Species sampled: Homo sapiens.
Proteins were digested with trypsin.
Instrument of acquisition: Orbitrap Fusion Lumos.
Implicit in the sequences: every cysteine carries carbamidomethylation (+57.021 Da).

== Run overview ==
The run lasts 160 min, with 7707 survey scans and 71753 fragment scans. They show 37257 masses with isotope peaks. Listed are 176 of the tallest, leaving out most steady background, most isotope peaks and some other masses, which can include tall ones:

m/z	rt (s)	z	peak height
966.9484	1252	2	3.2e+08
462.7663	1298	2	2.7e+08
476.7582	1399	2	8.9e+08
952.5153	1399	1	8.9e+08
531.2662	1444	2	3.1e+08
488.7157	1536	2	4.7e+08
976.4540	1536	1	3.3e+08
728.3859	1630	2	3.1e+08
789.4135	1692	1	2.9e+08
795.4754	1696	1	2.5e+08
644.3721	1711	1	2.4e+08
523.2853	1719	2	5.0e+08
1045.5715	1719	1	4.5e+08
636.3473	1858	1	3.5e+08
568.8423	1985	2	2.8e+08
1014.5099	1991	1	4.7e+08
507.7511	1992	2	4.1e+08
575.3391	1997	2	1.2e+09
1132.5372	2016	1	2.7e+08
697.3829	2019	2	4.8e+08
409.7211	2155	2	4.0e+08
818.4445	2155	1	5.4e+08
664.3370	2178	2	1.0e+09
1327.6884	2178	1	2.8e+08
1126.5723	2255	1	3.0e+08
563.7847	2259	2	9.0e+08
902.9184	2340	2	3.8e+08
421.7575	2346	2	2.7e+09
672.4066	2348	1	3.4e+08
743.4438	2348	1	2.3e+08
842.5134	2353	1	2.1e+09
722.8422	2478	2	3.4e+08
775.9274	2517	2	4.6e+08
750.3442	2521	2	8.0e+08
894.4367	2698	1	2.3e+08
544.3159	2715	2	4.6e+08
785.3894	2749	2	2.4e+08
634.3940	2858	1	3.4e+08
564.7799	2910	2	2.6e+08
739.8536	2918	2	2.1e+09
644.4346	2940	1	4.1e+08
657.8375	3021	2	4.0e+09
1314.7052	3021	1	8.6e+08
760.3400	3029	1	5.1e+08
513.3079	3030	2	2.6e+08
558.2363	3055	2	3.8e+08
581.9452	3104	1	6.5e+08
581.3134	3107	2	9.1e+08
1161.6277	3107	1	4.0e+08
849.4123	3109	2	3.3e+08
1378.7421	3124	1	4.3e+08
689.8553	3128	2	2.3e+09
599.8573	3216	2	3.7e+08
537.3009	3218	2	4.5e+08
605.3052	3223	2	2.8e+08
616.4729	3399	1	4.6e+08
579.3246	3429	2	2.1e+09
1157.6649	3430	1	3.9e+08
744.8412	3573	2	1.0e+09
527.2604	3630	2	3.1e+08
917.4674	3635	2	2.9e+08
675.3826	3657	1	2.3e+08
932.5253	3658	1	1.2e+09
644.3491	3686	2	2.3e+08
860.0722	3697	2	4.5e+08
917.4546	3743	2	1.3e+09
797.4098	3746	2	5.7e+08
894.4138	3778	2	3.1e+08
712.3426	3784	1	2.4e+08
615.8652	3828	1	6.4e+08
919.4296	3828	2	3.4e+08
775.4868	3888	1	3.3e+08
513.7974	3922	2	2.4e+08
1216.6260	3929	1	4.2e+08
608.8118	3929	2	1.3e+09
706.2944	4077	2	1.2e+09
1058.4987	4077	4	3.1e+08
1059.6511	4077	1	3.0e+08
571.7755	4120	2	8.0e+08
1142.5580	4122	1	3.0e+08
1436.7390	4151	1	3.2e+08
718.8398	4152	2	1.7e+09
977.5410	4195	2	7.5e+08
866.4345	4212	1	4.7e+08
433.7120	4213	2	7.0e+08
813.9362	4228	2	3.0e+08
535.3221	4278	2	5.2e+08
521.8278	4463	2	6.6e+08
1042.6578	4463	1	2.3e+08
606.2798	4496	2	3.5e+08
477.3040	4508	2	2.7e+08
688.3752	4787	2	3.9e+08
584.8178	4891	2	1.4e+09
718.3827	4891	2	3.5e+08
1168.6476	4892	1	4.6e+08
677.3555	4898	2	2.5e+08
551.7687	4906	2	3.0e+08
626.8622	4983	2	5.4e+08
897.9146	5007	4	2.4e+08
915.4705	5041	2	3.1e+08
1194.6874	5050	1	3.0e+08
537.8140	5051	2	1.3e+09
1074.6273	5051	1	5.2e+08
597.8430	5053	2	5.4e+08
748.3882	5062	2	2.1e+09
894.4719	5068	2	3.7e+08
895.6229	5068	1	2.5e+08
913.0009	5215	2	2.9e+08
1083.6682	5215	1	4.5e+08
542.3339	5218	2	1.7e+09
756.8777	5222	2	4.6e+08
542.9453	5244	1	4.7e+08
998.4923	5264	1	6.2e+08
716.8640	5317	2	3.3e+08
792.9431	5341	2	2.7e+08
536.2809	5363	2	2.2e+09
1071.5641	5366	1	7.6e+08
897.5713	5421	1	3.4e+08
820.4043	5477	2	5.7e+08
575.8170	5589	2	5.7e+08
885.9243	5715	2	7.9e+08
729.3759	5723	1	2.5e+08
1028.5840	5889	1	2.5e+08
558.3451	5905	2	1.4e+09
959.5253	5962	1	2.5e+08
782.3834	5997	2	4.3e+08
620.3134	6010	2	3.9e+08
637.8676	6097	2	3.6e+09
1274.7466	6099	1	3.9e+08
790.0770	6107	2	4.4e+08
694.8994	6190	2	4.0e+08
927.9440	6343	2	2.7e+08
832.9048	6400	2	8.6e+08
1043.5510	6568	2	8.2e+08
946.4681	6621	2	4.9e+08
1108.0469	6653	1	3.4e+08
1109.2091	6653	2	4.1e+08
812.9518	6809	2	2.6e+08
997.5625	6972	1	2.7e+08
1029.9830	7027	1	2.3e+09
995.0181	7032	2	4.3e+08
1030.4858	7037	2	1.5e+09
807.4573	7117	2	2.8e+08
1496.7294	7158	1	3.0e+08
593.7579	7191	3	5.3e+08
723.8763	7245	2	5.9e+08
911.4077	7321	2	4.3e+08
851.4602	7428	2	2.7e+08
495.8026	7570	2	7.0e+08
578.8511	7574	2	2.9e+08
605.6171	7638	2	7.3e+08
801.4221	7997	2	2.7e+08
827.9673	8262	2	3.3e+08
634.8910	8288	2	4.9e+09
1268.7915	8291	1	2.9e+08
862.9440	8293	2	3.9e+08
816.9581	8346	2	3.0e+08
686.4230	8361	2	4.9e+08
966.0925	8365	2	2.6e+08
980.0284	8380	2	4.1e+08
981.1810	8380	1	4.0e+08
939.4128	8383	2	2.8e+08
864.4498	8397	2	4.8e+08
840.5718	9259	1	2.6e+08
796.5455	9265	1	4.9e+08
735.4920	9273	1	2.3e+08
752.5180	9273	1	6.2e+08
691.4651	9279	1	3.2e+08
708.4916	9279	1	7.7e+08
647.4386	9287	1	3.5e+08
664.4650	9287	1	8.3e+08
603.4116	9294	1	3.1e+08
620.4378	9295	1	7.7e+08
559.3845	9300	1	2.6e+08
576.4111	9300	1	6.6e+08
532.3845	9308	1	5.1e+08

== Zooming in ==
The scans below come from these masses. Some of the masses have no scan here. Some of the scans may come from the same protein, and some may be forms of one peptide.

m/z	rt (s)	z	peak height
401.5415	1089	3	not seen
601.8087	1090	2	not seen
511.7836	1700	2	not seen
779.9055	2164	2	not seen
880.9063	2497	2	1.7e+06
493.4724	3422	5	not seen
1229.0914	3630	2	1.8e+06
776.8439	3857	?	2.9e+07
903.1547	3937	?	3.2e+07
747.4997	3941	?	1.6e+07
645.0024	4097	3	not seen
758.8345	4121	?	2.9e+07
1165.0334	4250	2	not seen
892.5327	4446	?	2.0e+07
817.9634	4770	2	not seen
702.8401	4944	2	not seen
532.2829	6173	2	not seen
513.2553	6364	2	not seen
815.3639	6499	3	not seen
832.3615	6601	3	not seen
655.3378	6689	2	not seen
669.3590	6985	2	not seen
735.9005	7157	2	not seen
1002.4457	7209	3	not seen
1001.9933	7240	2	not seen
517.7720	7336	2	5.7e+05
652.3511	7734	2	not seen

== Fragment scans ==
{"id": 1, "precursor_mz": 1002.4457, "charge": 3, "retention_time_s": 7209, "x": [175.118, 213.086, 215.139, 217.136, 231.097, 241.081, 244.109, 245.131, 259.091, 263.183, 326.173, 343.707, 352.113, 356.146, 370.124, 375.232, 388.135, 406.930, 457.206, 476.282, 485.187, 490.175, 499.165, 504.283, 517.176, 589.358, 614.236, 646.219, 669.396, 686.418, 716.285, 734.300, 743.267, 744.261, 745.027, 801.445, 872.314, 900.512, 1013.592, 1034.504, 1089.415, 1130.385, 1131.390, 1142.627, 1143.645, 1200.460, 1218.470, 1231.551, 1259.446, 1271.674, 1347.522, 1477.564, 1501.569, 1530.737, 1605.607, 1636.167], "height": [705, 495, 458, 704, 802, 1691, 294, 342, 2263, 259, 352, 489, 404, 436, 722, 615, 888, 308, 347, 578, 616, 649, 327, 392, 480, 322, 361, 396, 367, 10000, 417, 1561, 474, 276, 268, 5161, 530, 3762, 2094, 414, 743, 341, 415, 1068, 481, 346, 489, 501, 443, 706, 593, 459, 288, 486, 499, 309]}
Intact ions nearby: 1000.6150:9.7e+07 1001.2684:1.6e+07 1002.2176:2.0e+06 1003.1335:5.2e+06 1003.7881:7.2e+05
Potential peptides:
1. MLTESGDPEEEEEEEEELVDPLTTVR (firm, 99%)
Source protein: Cytochrome b-c1 complex subunit 6, mitochondrial (UQCRH, P07919) (or a close relative)
Peak labels:
y1 175.12
int. DP 213.09
int. LT 215.14
a2 217.14
int. TE 231.10
int. EE-H2O 241.08
b2 245.13
int. EE 259.09
int. DPL 326.17
y6++ 343.71
int. PEE 356.15
int. EEE-H2O 370.12
y3 375.23
int. EEE 388.14
b4-H2O 457.21
y4 476.28
int. PEEE 485.19
int. EEEE 517.18
y5 589.36
y6-NH3 669.40
y6 686.42
b7-H2O 716.29
b7 734.30
int. PEEEEE 743.27
y7 801.45
y8 900.51
y9 1013.59
y10 1142.63
b11-H2O 1200.46
b11 1218.47
y11 1271.67
b12 1347.52
b14 1605.61

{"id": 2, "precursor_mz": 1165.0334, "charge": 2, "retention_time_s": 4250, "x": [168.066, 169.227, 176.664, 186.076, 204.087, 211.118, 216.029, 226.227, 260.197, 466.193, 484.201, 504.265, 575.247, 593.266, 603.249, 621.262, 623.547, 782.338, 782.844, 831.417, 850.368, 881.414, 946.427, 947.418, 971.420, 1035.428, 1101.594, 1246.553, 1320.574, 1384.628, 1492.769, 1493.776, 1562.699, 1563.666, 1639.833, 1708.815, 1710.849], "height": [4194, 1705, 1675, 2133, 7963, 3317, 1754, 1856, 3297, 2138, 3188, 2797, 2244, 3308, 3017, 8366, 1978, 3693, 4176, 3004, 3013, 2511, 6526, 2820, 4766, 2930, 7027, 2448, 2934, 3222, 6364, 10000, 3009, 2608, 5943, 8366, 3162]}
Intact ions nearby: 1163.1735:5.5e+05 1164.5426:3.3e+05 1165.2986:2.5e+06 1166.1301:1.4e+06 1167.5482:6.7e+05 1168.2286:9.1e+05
Potential peptides:
1. EN[Ammonia-loss]GVTHPIDYHTTDYVDEIK (speculative, 35%)
Source protein: Synaptic vesicle membrane protein VAT-1 homolog (VAT1, Q99536), if the peptide is right
Peak labels:
y2 260.20
b5-H2O 466.19
b5 484.20
y4 504.27
a6 593.27
b6-H2O 603.25
b6 621.26
b14++ 782.34
b14++ 13C 782.84
y7 881.41
b9 946.43
b18++ 1035.43
b11 1246.55
b14 1563.67
y14 1708.82

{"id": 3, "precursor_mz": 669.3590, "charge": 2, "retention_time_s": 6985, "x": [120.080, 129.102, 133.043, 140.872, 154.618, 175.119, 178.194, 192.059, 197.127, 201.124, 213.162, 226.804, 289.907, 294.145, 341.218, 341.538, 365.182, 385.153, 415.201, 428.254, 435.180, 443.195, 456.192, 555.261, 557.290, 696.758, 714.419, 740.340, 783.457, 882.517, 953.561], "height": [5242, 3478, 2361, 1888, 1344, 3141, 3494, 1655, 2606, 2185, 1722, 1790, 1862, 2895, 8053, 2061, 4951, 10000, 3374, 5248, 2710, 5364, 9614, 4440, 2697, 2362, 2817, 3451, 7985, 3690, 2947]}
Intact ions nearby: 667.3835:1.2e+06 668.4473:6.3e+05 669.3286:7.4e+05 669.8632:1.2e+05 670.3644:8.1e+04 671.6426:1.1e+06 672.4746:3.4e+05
Potential peptides:
1. [Gln->pyro-Glu]-QICAVILESPPK (firm, 99%)
Source protein: Poly(rC)-binding protein 4 (PCBP4, P57723)
Peak labels:
y1-H2O 129.10
immonium C(cam) 133.04
a2 197.13
y3 341.22
b3 385.15
y4 428.25
b4 456.19
b5 555.26
y5 557.29
y7 783.46
y8 882.52
y9 953.56

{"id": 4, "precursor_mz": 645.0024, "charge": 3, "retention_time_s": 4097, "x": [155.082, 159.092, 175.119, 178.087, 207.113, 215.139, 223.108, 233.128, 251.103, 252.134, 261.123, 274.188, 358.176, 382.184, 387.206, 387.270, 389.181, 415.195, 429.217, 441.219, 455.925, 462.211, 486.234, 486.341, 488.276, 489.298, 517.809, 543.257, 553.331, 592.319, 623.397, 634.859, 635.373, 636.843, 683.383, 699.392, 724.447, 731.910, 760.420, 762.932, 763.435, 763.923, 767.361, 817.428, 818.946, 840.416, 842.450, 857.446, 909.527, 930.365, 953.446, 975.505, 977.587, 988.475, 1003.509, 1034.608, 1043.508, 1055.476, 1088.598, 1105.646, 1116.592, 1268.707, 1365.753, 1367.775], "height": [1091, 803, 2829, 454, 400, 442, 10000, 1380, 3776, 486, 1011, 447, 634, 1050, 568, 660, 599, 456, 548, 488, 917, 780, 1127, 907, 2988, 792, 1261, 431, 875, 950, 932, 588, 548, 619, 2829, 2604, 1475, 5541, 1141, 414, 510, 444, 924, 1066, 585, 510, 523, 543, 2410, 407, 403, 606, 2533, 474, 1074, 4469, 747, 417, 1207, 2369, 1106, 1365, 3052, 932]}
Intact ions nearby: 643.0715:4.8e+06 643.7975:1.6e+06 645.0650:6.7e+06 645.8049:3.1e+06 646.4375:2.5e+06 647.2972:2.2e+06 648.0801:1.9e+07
Potential peptides:
1. SYYGPPYAGPGVTHVIVR (firm, 99%)
Source protein: Pleckstrin homology domain-containing family B member 1 (PLEKHB1, Q9UF11)
Peak labels:
int. GP 155.08
y1 175.12
a2 223.11
int. PY-CO 233.13
b2 251.10
int. GPP 252.13
int. PY 261.12
y2 274.19
int. PPY 358.18
y3 387.27
int. PYAG 389.18
int. YGPP 415.20
int. PPYAG 486.23
y4 486.34
y9++ 489.30
y10++ 517.81
int. PYAGPG 543.26
y11++ 553.33
y5 623.40
y12++ 634.86
y13++ 683.38
y6 724.45
y14++ 731.91
y15++ 760.42
y9 977.59
y10 1034.61
y11 1105.65
y12 1268.71
y13 1365.75

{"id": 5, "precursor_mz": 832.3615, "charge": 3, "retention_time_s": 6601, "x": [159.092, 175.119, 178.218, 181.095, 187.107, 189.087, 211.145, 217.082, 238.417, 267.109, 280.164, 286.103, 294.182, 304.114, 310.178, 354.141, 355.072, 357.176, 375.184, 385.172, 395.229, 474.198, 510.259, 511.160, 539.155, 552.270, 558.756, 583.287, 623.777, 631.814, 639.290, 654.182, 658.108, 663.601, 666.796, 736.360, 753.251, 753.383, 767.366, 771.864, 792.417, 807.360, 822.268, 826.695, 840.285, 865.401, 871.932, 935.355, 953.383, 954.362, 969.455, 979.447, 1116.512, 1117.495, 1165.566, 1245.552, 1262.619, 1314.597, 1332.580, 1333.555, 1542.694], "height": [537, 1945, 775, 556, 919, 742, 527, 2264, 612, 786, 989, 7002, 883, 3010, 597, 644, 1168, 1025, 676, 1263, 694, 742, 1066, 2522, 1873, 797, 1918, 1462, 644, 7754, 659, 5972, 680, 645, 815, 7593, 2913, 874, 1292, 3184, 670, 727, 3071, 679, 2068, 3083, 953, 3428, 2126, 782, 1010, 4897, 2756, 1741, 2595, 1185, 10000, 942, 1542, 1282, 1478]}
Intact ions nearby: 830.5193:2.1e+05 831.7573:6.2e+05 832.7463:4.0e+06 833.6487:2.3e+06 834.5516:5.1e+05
Potential peptides: no peptide assigned

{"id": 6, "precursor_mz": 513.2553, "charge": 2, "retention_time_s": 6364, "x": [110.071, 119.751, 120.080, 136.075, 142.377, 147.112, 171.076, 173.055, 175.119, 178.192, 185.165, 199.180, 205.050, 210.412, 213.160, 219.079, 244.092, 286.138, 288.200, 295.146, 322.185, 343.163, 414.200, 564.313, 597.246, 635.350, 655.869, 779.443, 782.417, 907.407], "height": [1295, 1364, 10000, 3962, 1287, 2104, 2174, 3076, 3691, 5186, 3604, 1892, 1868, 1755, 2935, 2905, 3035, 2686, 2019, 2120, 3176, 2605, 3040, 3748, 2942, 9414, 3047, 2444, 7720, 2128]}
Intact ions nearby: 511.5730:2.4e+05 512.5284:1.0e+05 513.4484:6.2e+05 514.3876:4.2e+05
Potential peptides:
1. DGAFAEFLR (firm, 99%)
Source protein: Multidrug resistance-associated protein 1 (ABCC1, P33527)
Peak labels:
immonium F 120.08
b2 173.06
y1 175.12
b3 244.09
y2 288.20
y4 564.31
y5 635.35
y6 782.42

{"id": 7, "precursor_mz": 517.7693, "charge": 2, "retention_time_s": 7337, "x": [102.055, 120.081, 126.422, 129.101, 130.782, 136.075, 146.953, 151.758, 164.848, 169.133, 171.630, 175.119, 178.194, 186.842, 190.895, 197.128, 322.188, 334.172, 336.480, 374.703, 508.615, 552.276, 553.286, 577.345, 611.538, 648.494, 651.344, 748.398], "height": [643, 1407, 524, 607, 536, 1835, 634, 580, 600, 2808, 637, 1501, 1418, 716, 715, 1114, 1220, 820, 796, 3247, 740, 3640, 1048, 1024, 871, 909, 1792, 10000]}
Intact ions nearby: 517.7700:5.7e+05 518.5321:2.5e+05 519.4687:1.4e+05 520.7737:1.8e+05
Potential peptides:
1. [Acetyl]-MIPVTEFR (firm, 99%)
Source protein: Volume-regulated anion channel subunit LRRC8C (LRRC8C, Q8TDW0)
Peak labels:
immonium E 102.06
immonium F 120.08
int. PV-CO 169.13
y1 175.12
int. PV 197.13
y2 322.19
y6++ 374.70
y4 552.28
y5 651.34
y6 748.40

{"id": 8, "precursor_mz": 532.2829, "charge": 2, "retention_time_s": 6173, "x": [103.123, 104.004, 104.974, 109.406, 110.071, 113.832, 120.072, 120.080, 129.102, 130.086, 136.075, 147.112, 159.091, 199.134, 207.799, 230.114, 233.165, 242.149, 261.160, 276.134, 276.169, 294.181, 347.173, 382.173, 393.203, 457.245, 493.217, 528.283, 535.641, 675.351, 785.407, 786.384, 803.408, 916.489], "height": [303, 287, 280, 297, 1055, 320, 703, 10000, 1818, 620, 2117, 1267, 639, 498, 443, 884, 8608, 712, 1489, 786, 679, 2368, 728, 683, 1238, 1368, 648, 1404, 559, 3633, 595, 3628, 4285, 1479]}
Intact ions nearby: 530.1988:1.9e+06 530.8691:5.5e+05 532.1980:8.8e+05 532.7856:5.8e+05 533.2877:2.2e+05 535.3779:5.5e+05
Potential peptides:
1. FLQFAYFK (firm, 99%)
Source protein: Cartilage-associated protein (CRTAP, O75718)
Peak labels:
immonium F 120.08
y1-H2O 129.10
y1-NH3 130.09
immonium Y 136.08
y1 147.11
a2 233.17
int. LQ 242.15
b2 261.16
int. QF 276.13
y2-H2O 276.17
y2 294.18
int. QFA 347.17
y3 457.25
y4 528.28
y5 675.35
y6-NH3 786.38
y6 803.41
y7 916.49

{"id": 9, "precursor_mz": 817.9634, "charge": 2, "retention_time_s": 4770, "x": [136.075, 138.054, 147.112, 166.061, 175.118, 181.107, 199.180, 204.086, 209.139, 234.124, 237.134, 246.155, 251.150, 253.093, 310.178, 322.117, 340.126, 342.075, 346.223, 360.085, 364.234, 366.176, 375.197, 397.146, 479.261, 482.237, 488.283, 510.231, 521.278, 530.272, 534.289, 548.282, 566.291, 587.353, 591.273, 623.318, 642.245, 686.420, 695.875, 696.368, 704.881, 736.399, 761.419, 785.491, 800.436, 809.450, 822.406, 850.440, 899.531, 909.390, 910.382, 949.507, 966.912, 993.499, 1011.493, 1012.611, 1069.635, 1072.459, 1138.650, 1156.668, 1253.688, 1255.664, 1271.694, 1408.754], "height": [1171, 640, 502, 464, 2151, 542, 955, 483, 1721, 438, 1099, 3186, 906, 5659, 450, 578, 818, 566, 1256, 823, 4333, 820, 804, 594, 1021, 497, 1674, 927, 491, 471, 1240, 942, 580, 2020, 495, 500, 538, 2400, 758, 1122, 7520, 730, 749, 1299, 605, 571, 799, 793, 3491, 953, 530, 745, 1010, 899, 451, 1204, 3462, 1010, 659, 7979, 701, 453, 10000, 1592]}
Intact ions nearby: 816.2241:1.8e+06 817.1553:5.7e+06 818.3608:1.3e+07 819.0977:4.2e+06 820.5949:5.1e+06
Potential peptides:
1. LLHDSGLNVVVLEAR (firm, 99%)
Source protein: Amine oxidase [flavin-containing] B (MAOB, P27338)
Peak labels:
y1 175.12
a2 199.18
y2 246.16
int. LH 251.15
int. HD 253.09
int. HDS 340.13
b3-H2O 346.22
b3 364.23
int. LHD 366.18
y3 375.20
int. HDSG 397.15
b4 479.26
y4 488.28
b5-H2O 548.28
b5 566.29
y5 587.35
b6 623.32
y6 686.42
y13-H2O++ 695.88
y13-NH3++ 696.37
y13++ 704.88
b7 736.40
y14++ 761.42
y7 785.49
p-NH3++ 809.45
b8 850.44
y8 899.53
b9 949.51
y9 1012.61
y10 1069.64
y11-H2O 1138.65
y11 1156.67
y12-H2O 1253.69
y12 1271.69
y13 1408.75

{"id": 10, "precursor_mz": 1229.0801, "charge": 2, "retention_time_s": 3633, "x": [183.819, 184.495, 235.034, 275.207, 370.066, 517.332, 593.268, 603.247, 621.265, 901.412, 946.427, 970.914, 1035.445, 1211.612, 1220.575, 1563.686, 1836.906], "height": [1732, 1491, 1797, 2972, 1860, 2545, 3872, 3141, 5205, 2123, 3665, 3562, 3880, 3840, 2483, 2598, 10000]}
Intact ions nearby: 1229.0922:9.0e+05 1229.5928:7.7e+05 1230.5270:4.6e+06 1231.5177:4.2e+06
Potential peptides:
1. EN[Ammonia-loss]GVTHPIDYHTTDYVDEIKK (speculative, 35%)
Source protein: Synaptic vesicle membrane protein VAT-1 homolog (VAT1, Q99536), if the peptide is right
Peak labels:
y2 275.21
y4 517.33
a6 593.27
b6-H2O 603.25
b6 621.27
b9 946.43
b17++ 970.91
b18++ 1035.45
y10 1211.61
p-NH3++ 1220.58
b14 1563.69
y15 1836.91

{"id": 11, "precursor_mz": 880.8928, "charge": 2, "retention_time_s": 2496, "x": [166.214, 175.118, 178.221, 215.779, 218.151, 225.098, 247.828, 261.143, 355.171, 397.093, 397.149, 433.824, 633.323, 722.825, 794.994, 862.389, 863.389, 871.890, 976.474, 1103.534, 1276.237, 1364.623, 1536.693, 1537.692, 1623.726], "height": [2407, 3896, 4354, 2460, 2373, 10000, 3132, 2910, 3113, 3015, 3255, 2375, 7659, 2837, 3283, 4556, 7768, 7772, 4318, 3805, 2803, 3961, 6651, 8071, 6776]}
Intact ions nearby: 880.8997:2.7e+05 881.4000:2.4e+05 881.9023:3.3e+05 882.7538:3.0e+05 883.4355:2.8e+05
Potential peptides:
1. HSGDNFQLNDSEIER (firm, 99%)
Source protein: Oxysterol-binding protein-related protein 8 (OSBPL8, Q9BZF1)
Peak labels:
y1 175.12
b2 225.10
b4 397.15
y5 633.32
y7 862.39
p-H2O++ 871.89
y9 1103.53
y13 1536.69
y13 13C 1537.69
y14 1623.73

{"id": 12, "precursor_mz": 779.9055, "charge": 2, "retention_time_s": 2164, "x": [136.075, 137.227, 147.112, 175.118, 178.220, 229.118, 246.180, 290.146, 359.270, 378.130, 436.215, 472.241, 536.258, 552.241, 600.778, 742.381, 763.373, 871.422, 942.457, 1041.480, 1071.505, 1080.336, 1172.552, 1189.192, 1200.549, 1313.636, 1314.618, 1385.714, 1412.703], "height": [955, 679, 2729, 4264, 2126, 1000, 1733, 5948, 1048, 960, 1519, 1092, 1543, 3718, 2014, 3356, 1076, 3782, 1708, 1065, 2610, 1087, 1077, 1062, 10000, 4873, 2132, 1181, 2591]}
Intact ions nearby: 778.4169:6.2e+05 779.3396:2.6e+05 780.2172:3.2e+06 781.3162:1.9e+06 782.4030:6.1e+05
Potential peptides:
1. AREAGSAVEAEELVK (firm, 99%)
Source protein: Chondroitin sulfate proteoglycan 5 (CSPG5, O95196)
Peak labels:
y1 147.11
int. VE 229.12
y2 246.18
y3 359.27
b9++ 436.22
b11++ 536.26
b12++ 600.78
b8 742.38
b9 871.42
b10 942.46
b11 1071.51
a12 1172.55
b12 1200.55
b13 1313.64
y13-NH3 1314.62
b14 1412.70

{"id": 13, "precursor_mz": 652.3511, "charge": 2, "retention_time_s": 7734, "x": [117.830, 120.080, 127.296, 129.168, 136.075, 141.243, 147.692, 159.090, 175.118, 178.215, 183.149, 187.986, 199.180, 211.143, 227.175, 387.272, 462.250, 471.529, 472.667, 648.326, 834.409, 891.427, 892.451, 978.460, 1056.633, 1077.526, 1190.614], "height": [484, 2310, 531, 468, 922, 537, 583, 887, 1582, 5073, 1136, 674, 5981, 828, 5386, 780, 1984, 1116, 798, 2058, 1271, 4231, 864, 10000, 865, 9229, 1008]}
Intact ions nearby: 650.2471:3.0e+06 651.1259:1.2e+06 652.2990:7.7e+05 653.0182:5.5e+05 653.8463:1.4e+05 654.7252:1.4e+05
Potential peptides:
1. LLVSGWWGMVR (firm, 99%)
Source protein: Delta(14)-sterol reductase TM7SF2 (TM7SF2, O76062)
Peak labels:
immonium W 159.09
y1 175.12
a2 199.18
b2 227.18
y4 462.25
y5 648.33
y6 834.41
y7 891.43
y8 978.46
y9 1077.53
y10 1190.61

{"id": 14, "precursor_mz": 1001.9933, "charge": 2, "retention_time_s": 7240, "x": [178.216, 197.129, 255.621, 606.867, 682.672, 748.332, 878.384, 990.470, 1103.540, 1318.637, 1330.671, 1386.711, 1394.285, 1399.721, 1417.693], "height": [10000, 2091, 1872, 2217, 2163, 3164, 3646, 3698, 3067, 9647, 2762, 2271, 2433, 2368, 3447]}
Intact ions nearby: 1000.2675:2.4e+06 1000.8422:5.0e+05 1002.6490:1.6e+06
Potential peptides:
1. ELQNTVSQLLESEGWNR (good, 90%)
Source protein: tRNA methyltransferase 10 homolog C (TRMT10C, Q7L0Y3)
Peak labels:
y6 748.33
y8 990.47
y9 1103.54
y11 1318.64
y12 1417.69

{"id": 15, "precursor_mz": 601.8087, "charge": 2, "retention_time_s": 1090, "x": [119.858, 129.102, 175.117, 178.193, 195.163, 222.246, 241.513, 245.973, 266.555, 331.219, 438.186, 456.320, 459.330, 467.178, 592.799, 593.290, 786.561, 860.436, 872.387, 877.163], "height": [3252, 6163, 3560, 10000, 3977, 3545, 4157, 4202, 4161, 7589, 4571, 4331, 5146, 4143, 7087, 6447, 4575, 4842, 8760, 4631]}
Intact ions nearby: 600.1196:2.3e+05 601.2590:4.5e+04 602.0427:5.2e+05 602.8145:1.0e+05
Potential peptides:
1. KLQEEEDRR (good, 90%)
Source protein: Ubiquitin carboxyl-terminal hydrolase MINDY-2 (MINDY2, Q8NBR6)
Peak labels:
y1 175.12
y2 331.22
p-H2O++ 592.80
p-NH3++ 593.29
b7 872.39

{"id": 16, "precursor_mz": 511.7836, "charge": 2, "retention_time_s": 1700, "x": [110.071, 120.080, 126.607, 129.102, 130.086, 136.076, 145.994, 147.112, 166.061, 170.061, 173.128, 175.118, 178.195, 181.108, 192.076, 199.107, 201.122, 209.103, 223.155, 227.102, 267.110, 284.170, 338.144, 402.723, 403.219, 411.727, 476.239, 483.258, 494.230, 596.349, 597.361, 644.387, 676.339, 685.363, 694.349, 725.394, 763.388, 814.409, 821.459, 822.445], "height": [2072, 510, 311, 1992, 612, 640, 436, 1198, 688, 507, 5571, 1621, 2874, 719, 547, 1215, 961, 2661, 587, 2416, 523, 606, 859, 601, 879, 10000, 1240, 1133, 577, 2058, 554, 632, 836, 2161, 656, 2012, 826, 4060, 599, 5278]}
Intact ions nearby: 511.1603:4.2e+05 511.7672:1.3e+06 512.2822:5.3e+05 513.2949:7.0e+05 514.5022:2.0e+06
Potential peptides:
1. SLPELAQHK (firm, 99%)
Source protein: BLOC-1-related complex subunit 8 (BORCS8, Q96FH0)
Peak labels:
immonium H 110.07
y1-H2O 129.10
y1-NH3 130.09
y1 147.11
a2 173.13
int. PE-CO 199.11
b2 201.12
int. PE 227.10
y2 284.17
y7-H2O++ 402.72
y7++ 411.73
y4 483.26
y5 596.35
int. PELAQH 676.34
y6 725.39
y7 822.45

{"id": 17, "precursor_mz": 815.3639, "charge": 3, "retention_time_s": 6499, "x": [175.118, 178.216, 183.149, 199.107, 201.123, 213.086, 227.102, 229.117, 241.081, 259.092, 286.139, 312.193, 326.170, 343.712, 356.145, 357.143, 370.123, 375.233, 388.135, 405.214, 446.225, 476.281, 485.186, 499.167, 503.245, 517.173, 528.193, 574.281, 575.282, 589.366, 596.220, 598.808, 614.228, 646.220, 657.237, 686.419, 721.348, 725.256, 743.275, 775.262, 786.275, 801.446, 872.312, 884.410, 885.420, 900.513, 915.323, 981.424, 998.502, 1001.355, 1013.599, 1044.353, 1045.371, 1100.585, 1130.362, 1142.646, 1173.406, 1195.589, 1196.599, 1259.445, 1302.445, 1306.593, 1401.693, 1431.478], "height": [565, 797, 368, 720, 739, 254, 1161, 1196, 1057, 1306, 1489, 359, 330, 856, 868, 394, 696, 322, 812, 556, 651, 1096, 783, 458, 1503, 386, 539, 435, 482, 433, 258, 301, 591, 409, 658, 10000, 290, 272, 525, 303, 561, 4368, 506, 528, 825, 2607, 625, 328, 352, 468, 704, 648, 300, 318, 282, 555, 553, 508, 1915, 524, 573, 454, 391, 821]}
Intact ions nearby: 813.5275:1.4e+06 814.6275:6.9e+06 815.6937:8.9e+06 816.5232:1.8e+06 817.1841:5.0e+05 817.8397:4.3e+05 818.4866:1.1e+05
Compared with scan 1, this peptide measures about 561.25 Da lighter. Shared peaks include scan 1's y4, y5, y6, y6++, y7, y8, y9 and y10. Moved by the same mass: scan 1's b11 to 657.24 (b6 here), b12 to 786.28 (b7 here), b14 to 1044.35 (b9 here).
Potential peptides:
1. GDPEEEEEEEEELVDPLTTVR (firm, 99%)
Source protein: Cytochrome b-c1 complex subunit 6, mitochondrial (UQCRH, P07919) (or a close relative)
Peak labels:
y1 175.12
int. PE-CO 199.11
int. TV 201.12
int. DP 213.09
int. PE 227.10
int. EE-H2O 241.08
int. EE 259.09
int. PLT 312.19
int. DPL 326.17
y6++ 343.71
int. PEE 356.15
int. EEE-H2O 370.12
y3 375.23
int. EEE 388.14
y4 476.28
int. PEEE 485.19
int. EEEE 517.17
b5 528.19
y5 589.37
int. PEEEE 614.23
b6 657.24
y6 686.42
int. PEEEEE 743.28
b7 786.28
y7 801.45
y15-H2O++ 885.42
y8 900.51
b8 915.32
y9 1013.60
b9 1044.35
y10 1142.65
b10 1173.41
b11 1302.45
b12 1431.48

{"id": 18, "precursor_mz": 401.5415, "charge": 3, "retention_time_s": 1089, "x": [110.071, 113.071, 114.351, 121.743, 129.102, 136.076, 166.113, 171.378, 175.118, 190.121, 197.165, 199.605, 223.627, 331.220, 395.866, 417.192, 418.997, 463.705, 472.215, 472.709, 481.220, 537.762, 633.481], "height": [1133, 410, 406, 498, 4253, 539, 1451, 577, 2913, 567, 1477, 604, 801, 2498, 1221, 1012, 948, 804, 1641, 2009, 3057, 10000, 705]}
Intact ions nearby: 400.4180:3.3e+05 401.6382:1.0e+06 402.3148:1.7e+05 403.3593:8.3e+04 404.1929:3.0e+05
Potential peptides:
1. KLQEEEDRR (firm, 99%)
Source protein: Ubiquitin carboxyl-terminal hydrolase MINDY-2 (MINDY2, Q8NBR6)
Peak labels:
y2++ 166.11
y1 175.12
y3++ 223.63
y2 331.22
p-NH3+++ 395.87
y6++ 417.19
y7-H2O++ 472.22
y7-NH3++ 472.71
y7++ 481.22
y8++ 537.76

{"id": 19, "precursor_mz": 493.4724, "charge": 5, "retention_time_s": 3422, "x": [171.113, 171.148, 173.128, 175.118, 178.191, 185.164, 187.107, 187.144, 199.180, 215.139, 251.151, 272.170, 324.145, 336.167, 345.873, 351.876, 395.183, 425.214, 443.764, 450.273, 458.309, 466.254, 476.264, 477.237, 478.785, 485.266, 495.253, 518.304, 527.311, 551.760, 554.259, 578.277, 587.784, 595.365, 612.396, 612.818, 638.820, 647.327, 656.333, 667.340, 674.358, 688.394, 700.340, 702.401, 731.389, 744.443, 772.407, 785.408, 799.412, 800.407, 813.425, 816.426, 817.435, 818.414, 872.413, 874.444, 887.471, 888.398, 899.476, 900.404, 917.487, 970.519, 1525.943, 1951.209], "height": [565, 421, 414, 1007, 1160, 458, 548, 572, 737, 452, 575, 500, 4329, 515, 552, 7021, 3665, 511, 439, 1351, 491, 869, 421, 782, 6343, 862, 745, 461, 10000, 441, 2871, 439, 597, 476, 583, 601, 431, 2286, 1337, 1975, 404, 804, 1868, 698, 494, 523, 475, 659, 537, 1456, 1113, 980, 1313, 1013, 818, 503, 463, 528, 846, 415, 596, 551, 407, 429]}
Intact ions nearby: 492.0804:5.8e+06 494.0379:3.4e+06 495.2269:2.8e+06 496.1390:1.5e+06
Potential peptides:
1. WHAVPPQHTLGSVPGSSIALRPR (firm, 99%)
Source protein: Chondroitin sulfate proteoglycan 5 (CSPG5, O95196)
Peak labels:
int. AV 171.11
y1 175.12
int. SV 187.11
int. TL-CO 187.14
int. TL 215.14
y2 272.17
b2 324.15
y10+++ 351.88
b3 395.18
y8++ 450.27
b8++ 477.24
y9++ 478.79
y10-H2O++ 518.30
y10++ 527.31
y5-NH3 595.37
y5 612.40
b11++ 612.82
b12-H2O++ 647.33
b12++ 656.33
int. PPQHTL 674.36
b21+++ 731.39
b7 816.43

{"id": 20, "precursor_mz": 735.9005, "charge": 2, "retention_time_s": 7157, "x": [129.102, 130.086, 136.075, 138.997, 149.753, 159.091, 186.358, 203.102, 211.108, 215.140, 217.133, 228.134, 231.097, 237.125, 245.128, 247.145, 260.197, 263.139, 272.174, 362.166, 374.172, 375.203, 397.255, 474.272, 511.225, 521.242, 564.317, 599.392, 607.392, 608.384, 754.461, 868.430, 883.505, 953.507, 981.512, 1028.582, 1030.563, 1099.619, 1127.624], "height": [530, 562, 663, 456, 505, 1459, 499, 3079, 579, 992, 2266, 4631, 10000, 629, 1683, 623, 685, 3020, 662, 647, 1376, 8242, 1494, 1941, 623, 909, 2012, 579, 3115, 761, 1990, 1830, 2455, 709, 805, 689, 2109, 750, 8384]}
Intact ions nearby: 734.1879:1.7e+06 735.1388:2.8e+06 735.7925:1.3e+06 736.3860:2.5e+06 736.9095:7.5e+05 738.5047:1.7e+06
Potential peptides:
1. TEIPFEFPLHLK (firm, 99%)
Source protein: Vacuolar protein sorting-associated protein 26C (VPS26C, O14972)
Peak labels:
y1-H2O 129.10
y1-NH3 130.09
a2 203.10
int. PF-CO 217.13
b2 231.10
int. PF 245.13
y2 260.20
int. PFE 374.17
y3 397.26
int. PFEF 521.24
y9++ 564.32
y5 607.39
y6 754.46
y7 883.51
y8 1030.56
y9 1127.62

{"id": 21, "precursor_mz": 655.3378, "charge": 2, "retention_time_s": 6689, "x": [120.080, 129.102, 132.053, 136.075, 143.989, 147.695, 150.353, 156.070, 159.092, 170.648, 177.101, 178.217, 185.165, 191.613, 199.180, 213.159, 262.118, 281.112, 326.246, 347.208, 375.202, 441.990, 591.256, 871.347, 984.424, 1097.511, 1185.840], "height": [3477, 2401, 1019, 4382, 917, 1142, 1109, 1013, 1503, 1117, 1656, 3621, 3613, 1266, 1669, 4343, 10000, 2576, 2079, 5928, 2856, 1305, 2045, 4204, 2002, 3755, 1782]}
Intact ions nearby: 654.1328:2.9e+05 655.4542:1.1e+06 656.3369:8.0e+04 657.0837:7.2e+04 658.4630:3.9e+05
Potential peptides:
1. IVLLMDFDSEK (good, 90%)
Source protein: Vacuolar protein sorting-associated protein 41 homolog (VPS41, P49754)
Peak labels:
immonium F 120.08
y1-H2O 129.10
a2 185.17
b2 213.16
b3 326.25
y7 871.35
y8 984.42
y9 1097.51

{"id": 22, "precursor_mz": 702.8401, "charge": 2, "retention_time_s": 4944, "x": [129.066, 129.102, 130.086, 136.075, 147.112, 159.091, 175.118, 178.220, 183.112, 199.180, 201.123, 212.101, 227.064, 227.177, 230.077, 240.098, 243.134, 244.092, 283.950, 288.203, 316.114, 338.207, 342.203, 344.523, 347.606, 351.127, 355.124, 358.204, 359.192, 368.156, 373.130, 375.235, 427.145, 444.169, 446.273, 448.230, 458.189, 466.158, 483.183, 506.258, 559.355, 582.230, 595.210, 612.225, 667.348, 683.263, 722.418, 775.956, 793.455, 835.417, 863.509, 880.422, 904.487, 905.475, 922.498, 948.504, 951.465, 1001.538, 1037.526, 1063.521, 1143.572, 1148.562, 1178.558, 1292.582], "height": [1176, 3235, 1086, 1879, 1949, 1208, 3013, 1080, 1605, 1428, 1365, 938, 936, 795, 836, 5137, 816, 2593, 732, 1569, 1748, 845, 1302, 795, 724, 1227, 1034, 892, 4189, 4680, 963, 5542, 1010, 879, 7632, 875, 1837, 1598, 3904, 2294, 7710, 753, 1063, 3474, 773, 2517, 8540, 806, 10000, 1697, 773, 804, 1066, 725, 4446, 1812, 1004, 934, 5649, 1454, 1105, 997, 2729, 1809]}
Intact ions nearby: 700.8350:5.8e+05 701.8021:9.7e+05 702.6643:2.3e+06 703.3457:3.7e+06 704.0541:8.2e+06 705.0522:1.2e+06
Potential peptides:
1. [Gln->pyro-Glu]-QQQDEAYLASLR (firm, 99%)
Source protein: FAS-associated factor 2 (FAF2, Q96CS3)
Peak labels:
immonium Y 136.08
y1 175.12
int. SL-H2O 183.11
int. SL 201.12
a2 212.10
b2 240.10
int. QD 244.09
y2 288.20
int. DEA 316.11
b3-NH3 351.13
y3-NH3 358.20
b3 368.16
y3 375.24
int. QDEA 444.17
y4 446.27
b4-NH3 466.16
b4 483.18
y5 559.36
b5 612.23
b6 683.26
y6 722.42
y7 793.46
y8-H2O 904.49
y8-NH3 905.48
y8 922.50
y9 1037.53
y10-NH3 1148.56

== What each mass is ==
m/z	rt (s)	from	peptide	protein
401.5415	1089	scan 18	KLQEEEDRR	MINDY2
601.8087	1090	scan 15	KLQEEEDRR	MINDY2
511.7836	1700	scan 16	SLPELAQHK	BORCS8
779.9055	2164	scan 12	AREAGSAVEAEELVK	CSPG5
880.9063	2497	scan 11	HSGDNFQLNDSEIER	OSBPL8
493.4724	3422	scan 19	WHAVPPQHTLGSVPGSSIALRPR	CSPG5
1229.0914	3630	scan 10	EN[Ammonia-loss]GVTHPIDYHTTDYVDEIKK (only a guess)	VAT1, if the peptide is right
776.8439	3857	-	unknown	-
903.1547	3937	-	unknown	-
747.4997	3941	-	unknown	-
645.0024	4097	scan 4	SYYGPPYAGPGVTHVIVR	PLEKHB1
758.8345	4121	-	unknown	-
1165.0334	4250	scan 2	EN[Ammonia-loss]GVTHPIDYHTTDYVDEIK (only a guess)	VAT1, if the peptide is right
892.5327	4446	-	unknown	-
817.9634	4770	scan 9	LLHDSGLNVVVLEAR	MAOB
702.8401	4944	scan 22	[Gln->pyro-Glu]-QQQDEAYLASLR	FAF2
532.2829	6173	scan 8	FLQFAYFK	CRTAP
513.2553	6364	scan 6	DGAFAEFLR	ABCC1
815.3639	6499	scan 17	GDPEEEEEEEEELVDPLTTVR	UQCRH (or a close relative)
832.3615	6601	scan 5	unknown	-
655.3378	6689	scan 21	IVLLMDFDSEK	VPS41
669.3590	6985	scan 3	[Gln->pyro-Glu]-QICAVILESPPK	PCBP4
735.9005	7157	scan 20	TEIPFEFPLHLK	VPS26C
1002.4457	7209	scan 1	MLTESGDPEEEEEEEEELVDPLTTVR	UQCRH (or a close relative)
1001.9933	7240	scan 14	ELQNTVSQLLESEGWNR	TRMT10C
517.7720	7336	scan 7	[Acetyl]-MIPVTEFR	LRRC8C
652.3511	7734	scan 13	LLVSGWWGMVR	TM7SF2

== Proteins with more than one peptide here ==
- Scans 1 and 17: 2 peptides of Cytochrome b-c1 complex subunit 6, mitochondrial (UQCRH, P07919). These scans cover residues 9-34 of its 91 residues. Each could also come from a close relative.
- Scans 12 and 19: 2 peptides of Chondroitin sulfate proteoglycan 5 (CSPG5, O95196). These scans cover residues 33-47 and 320-342 of its 566 residues.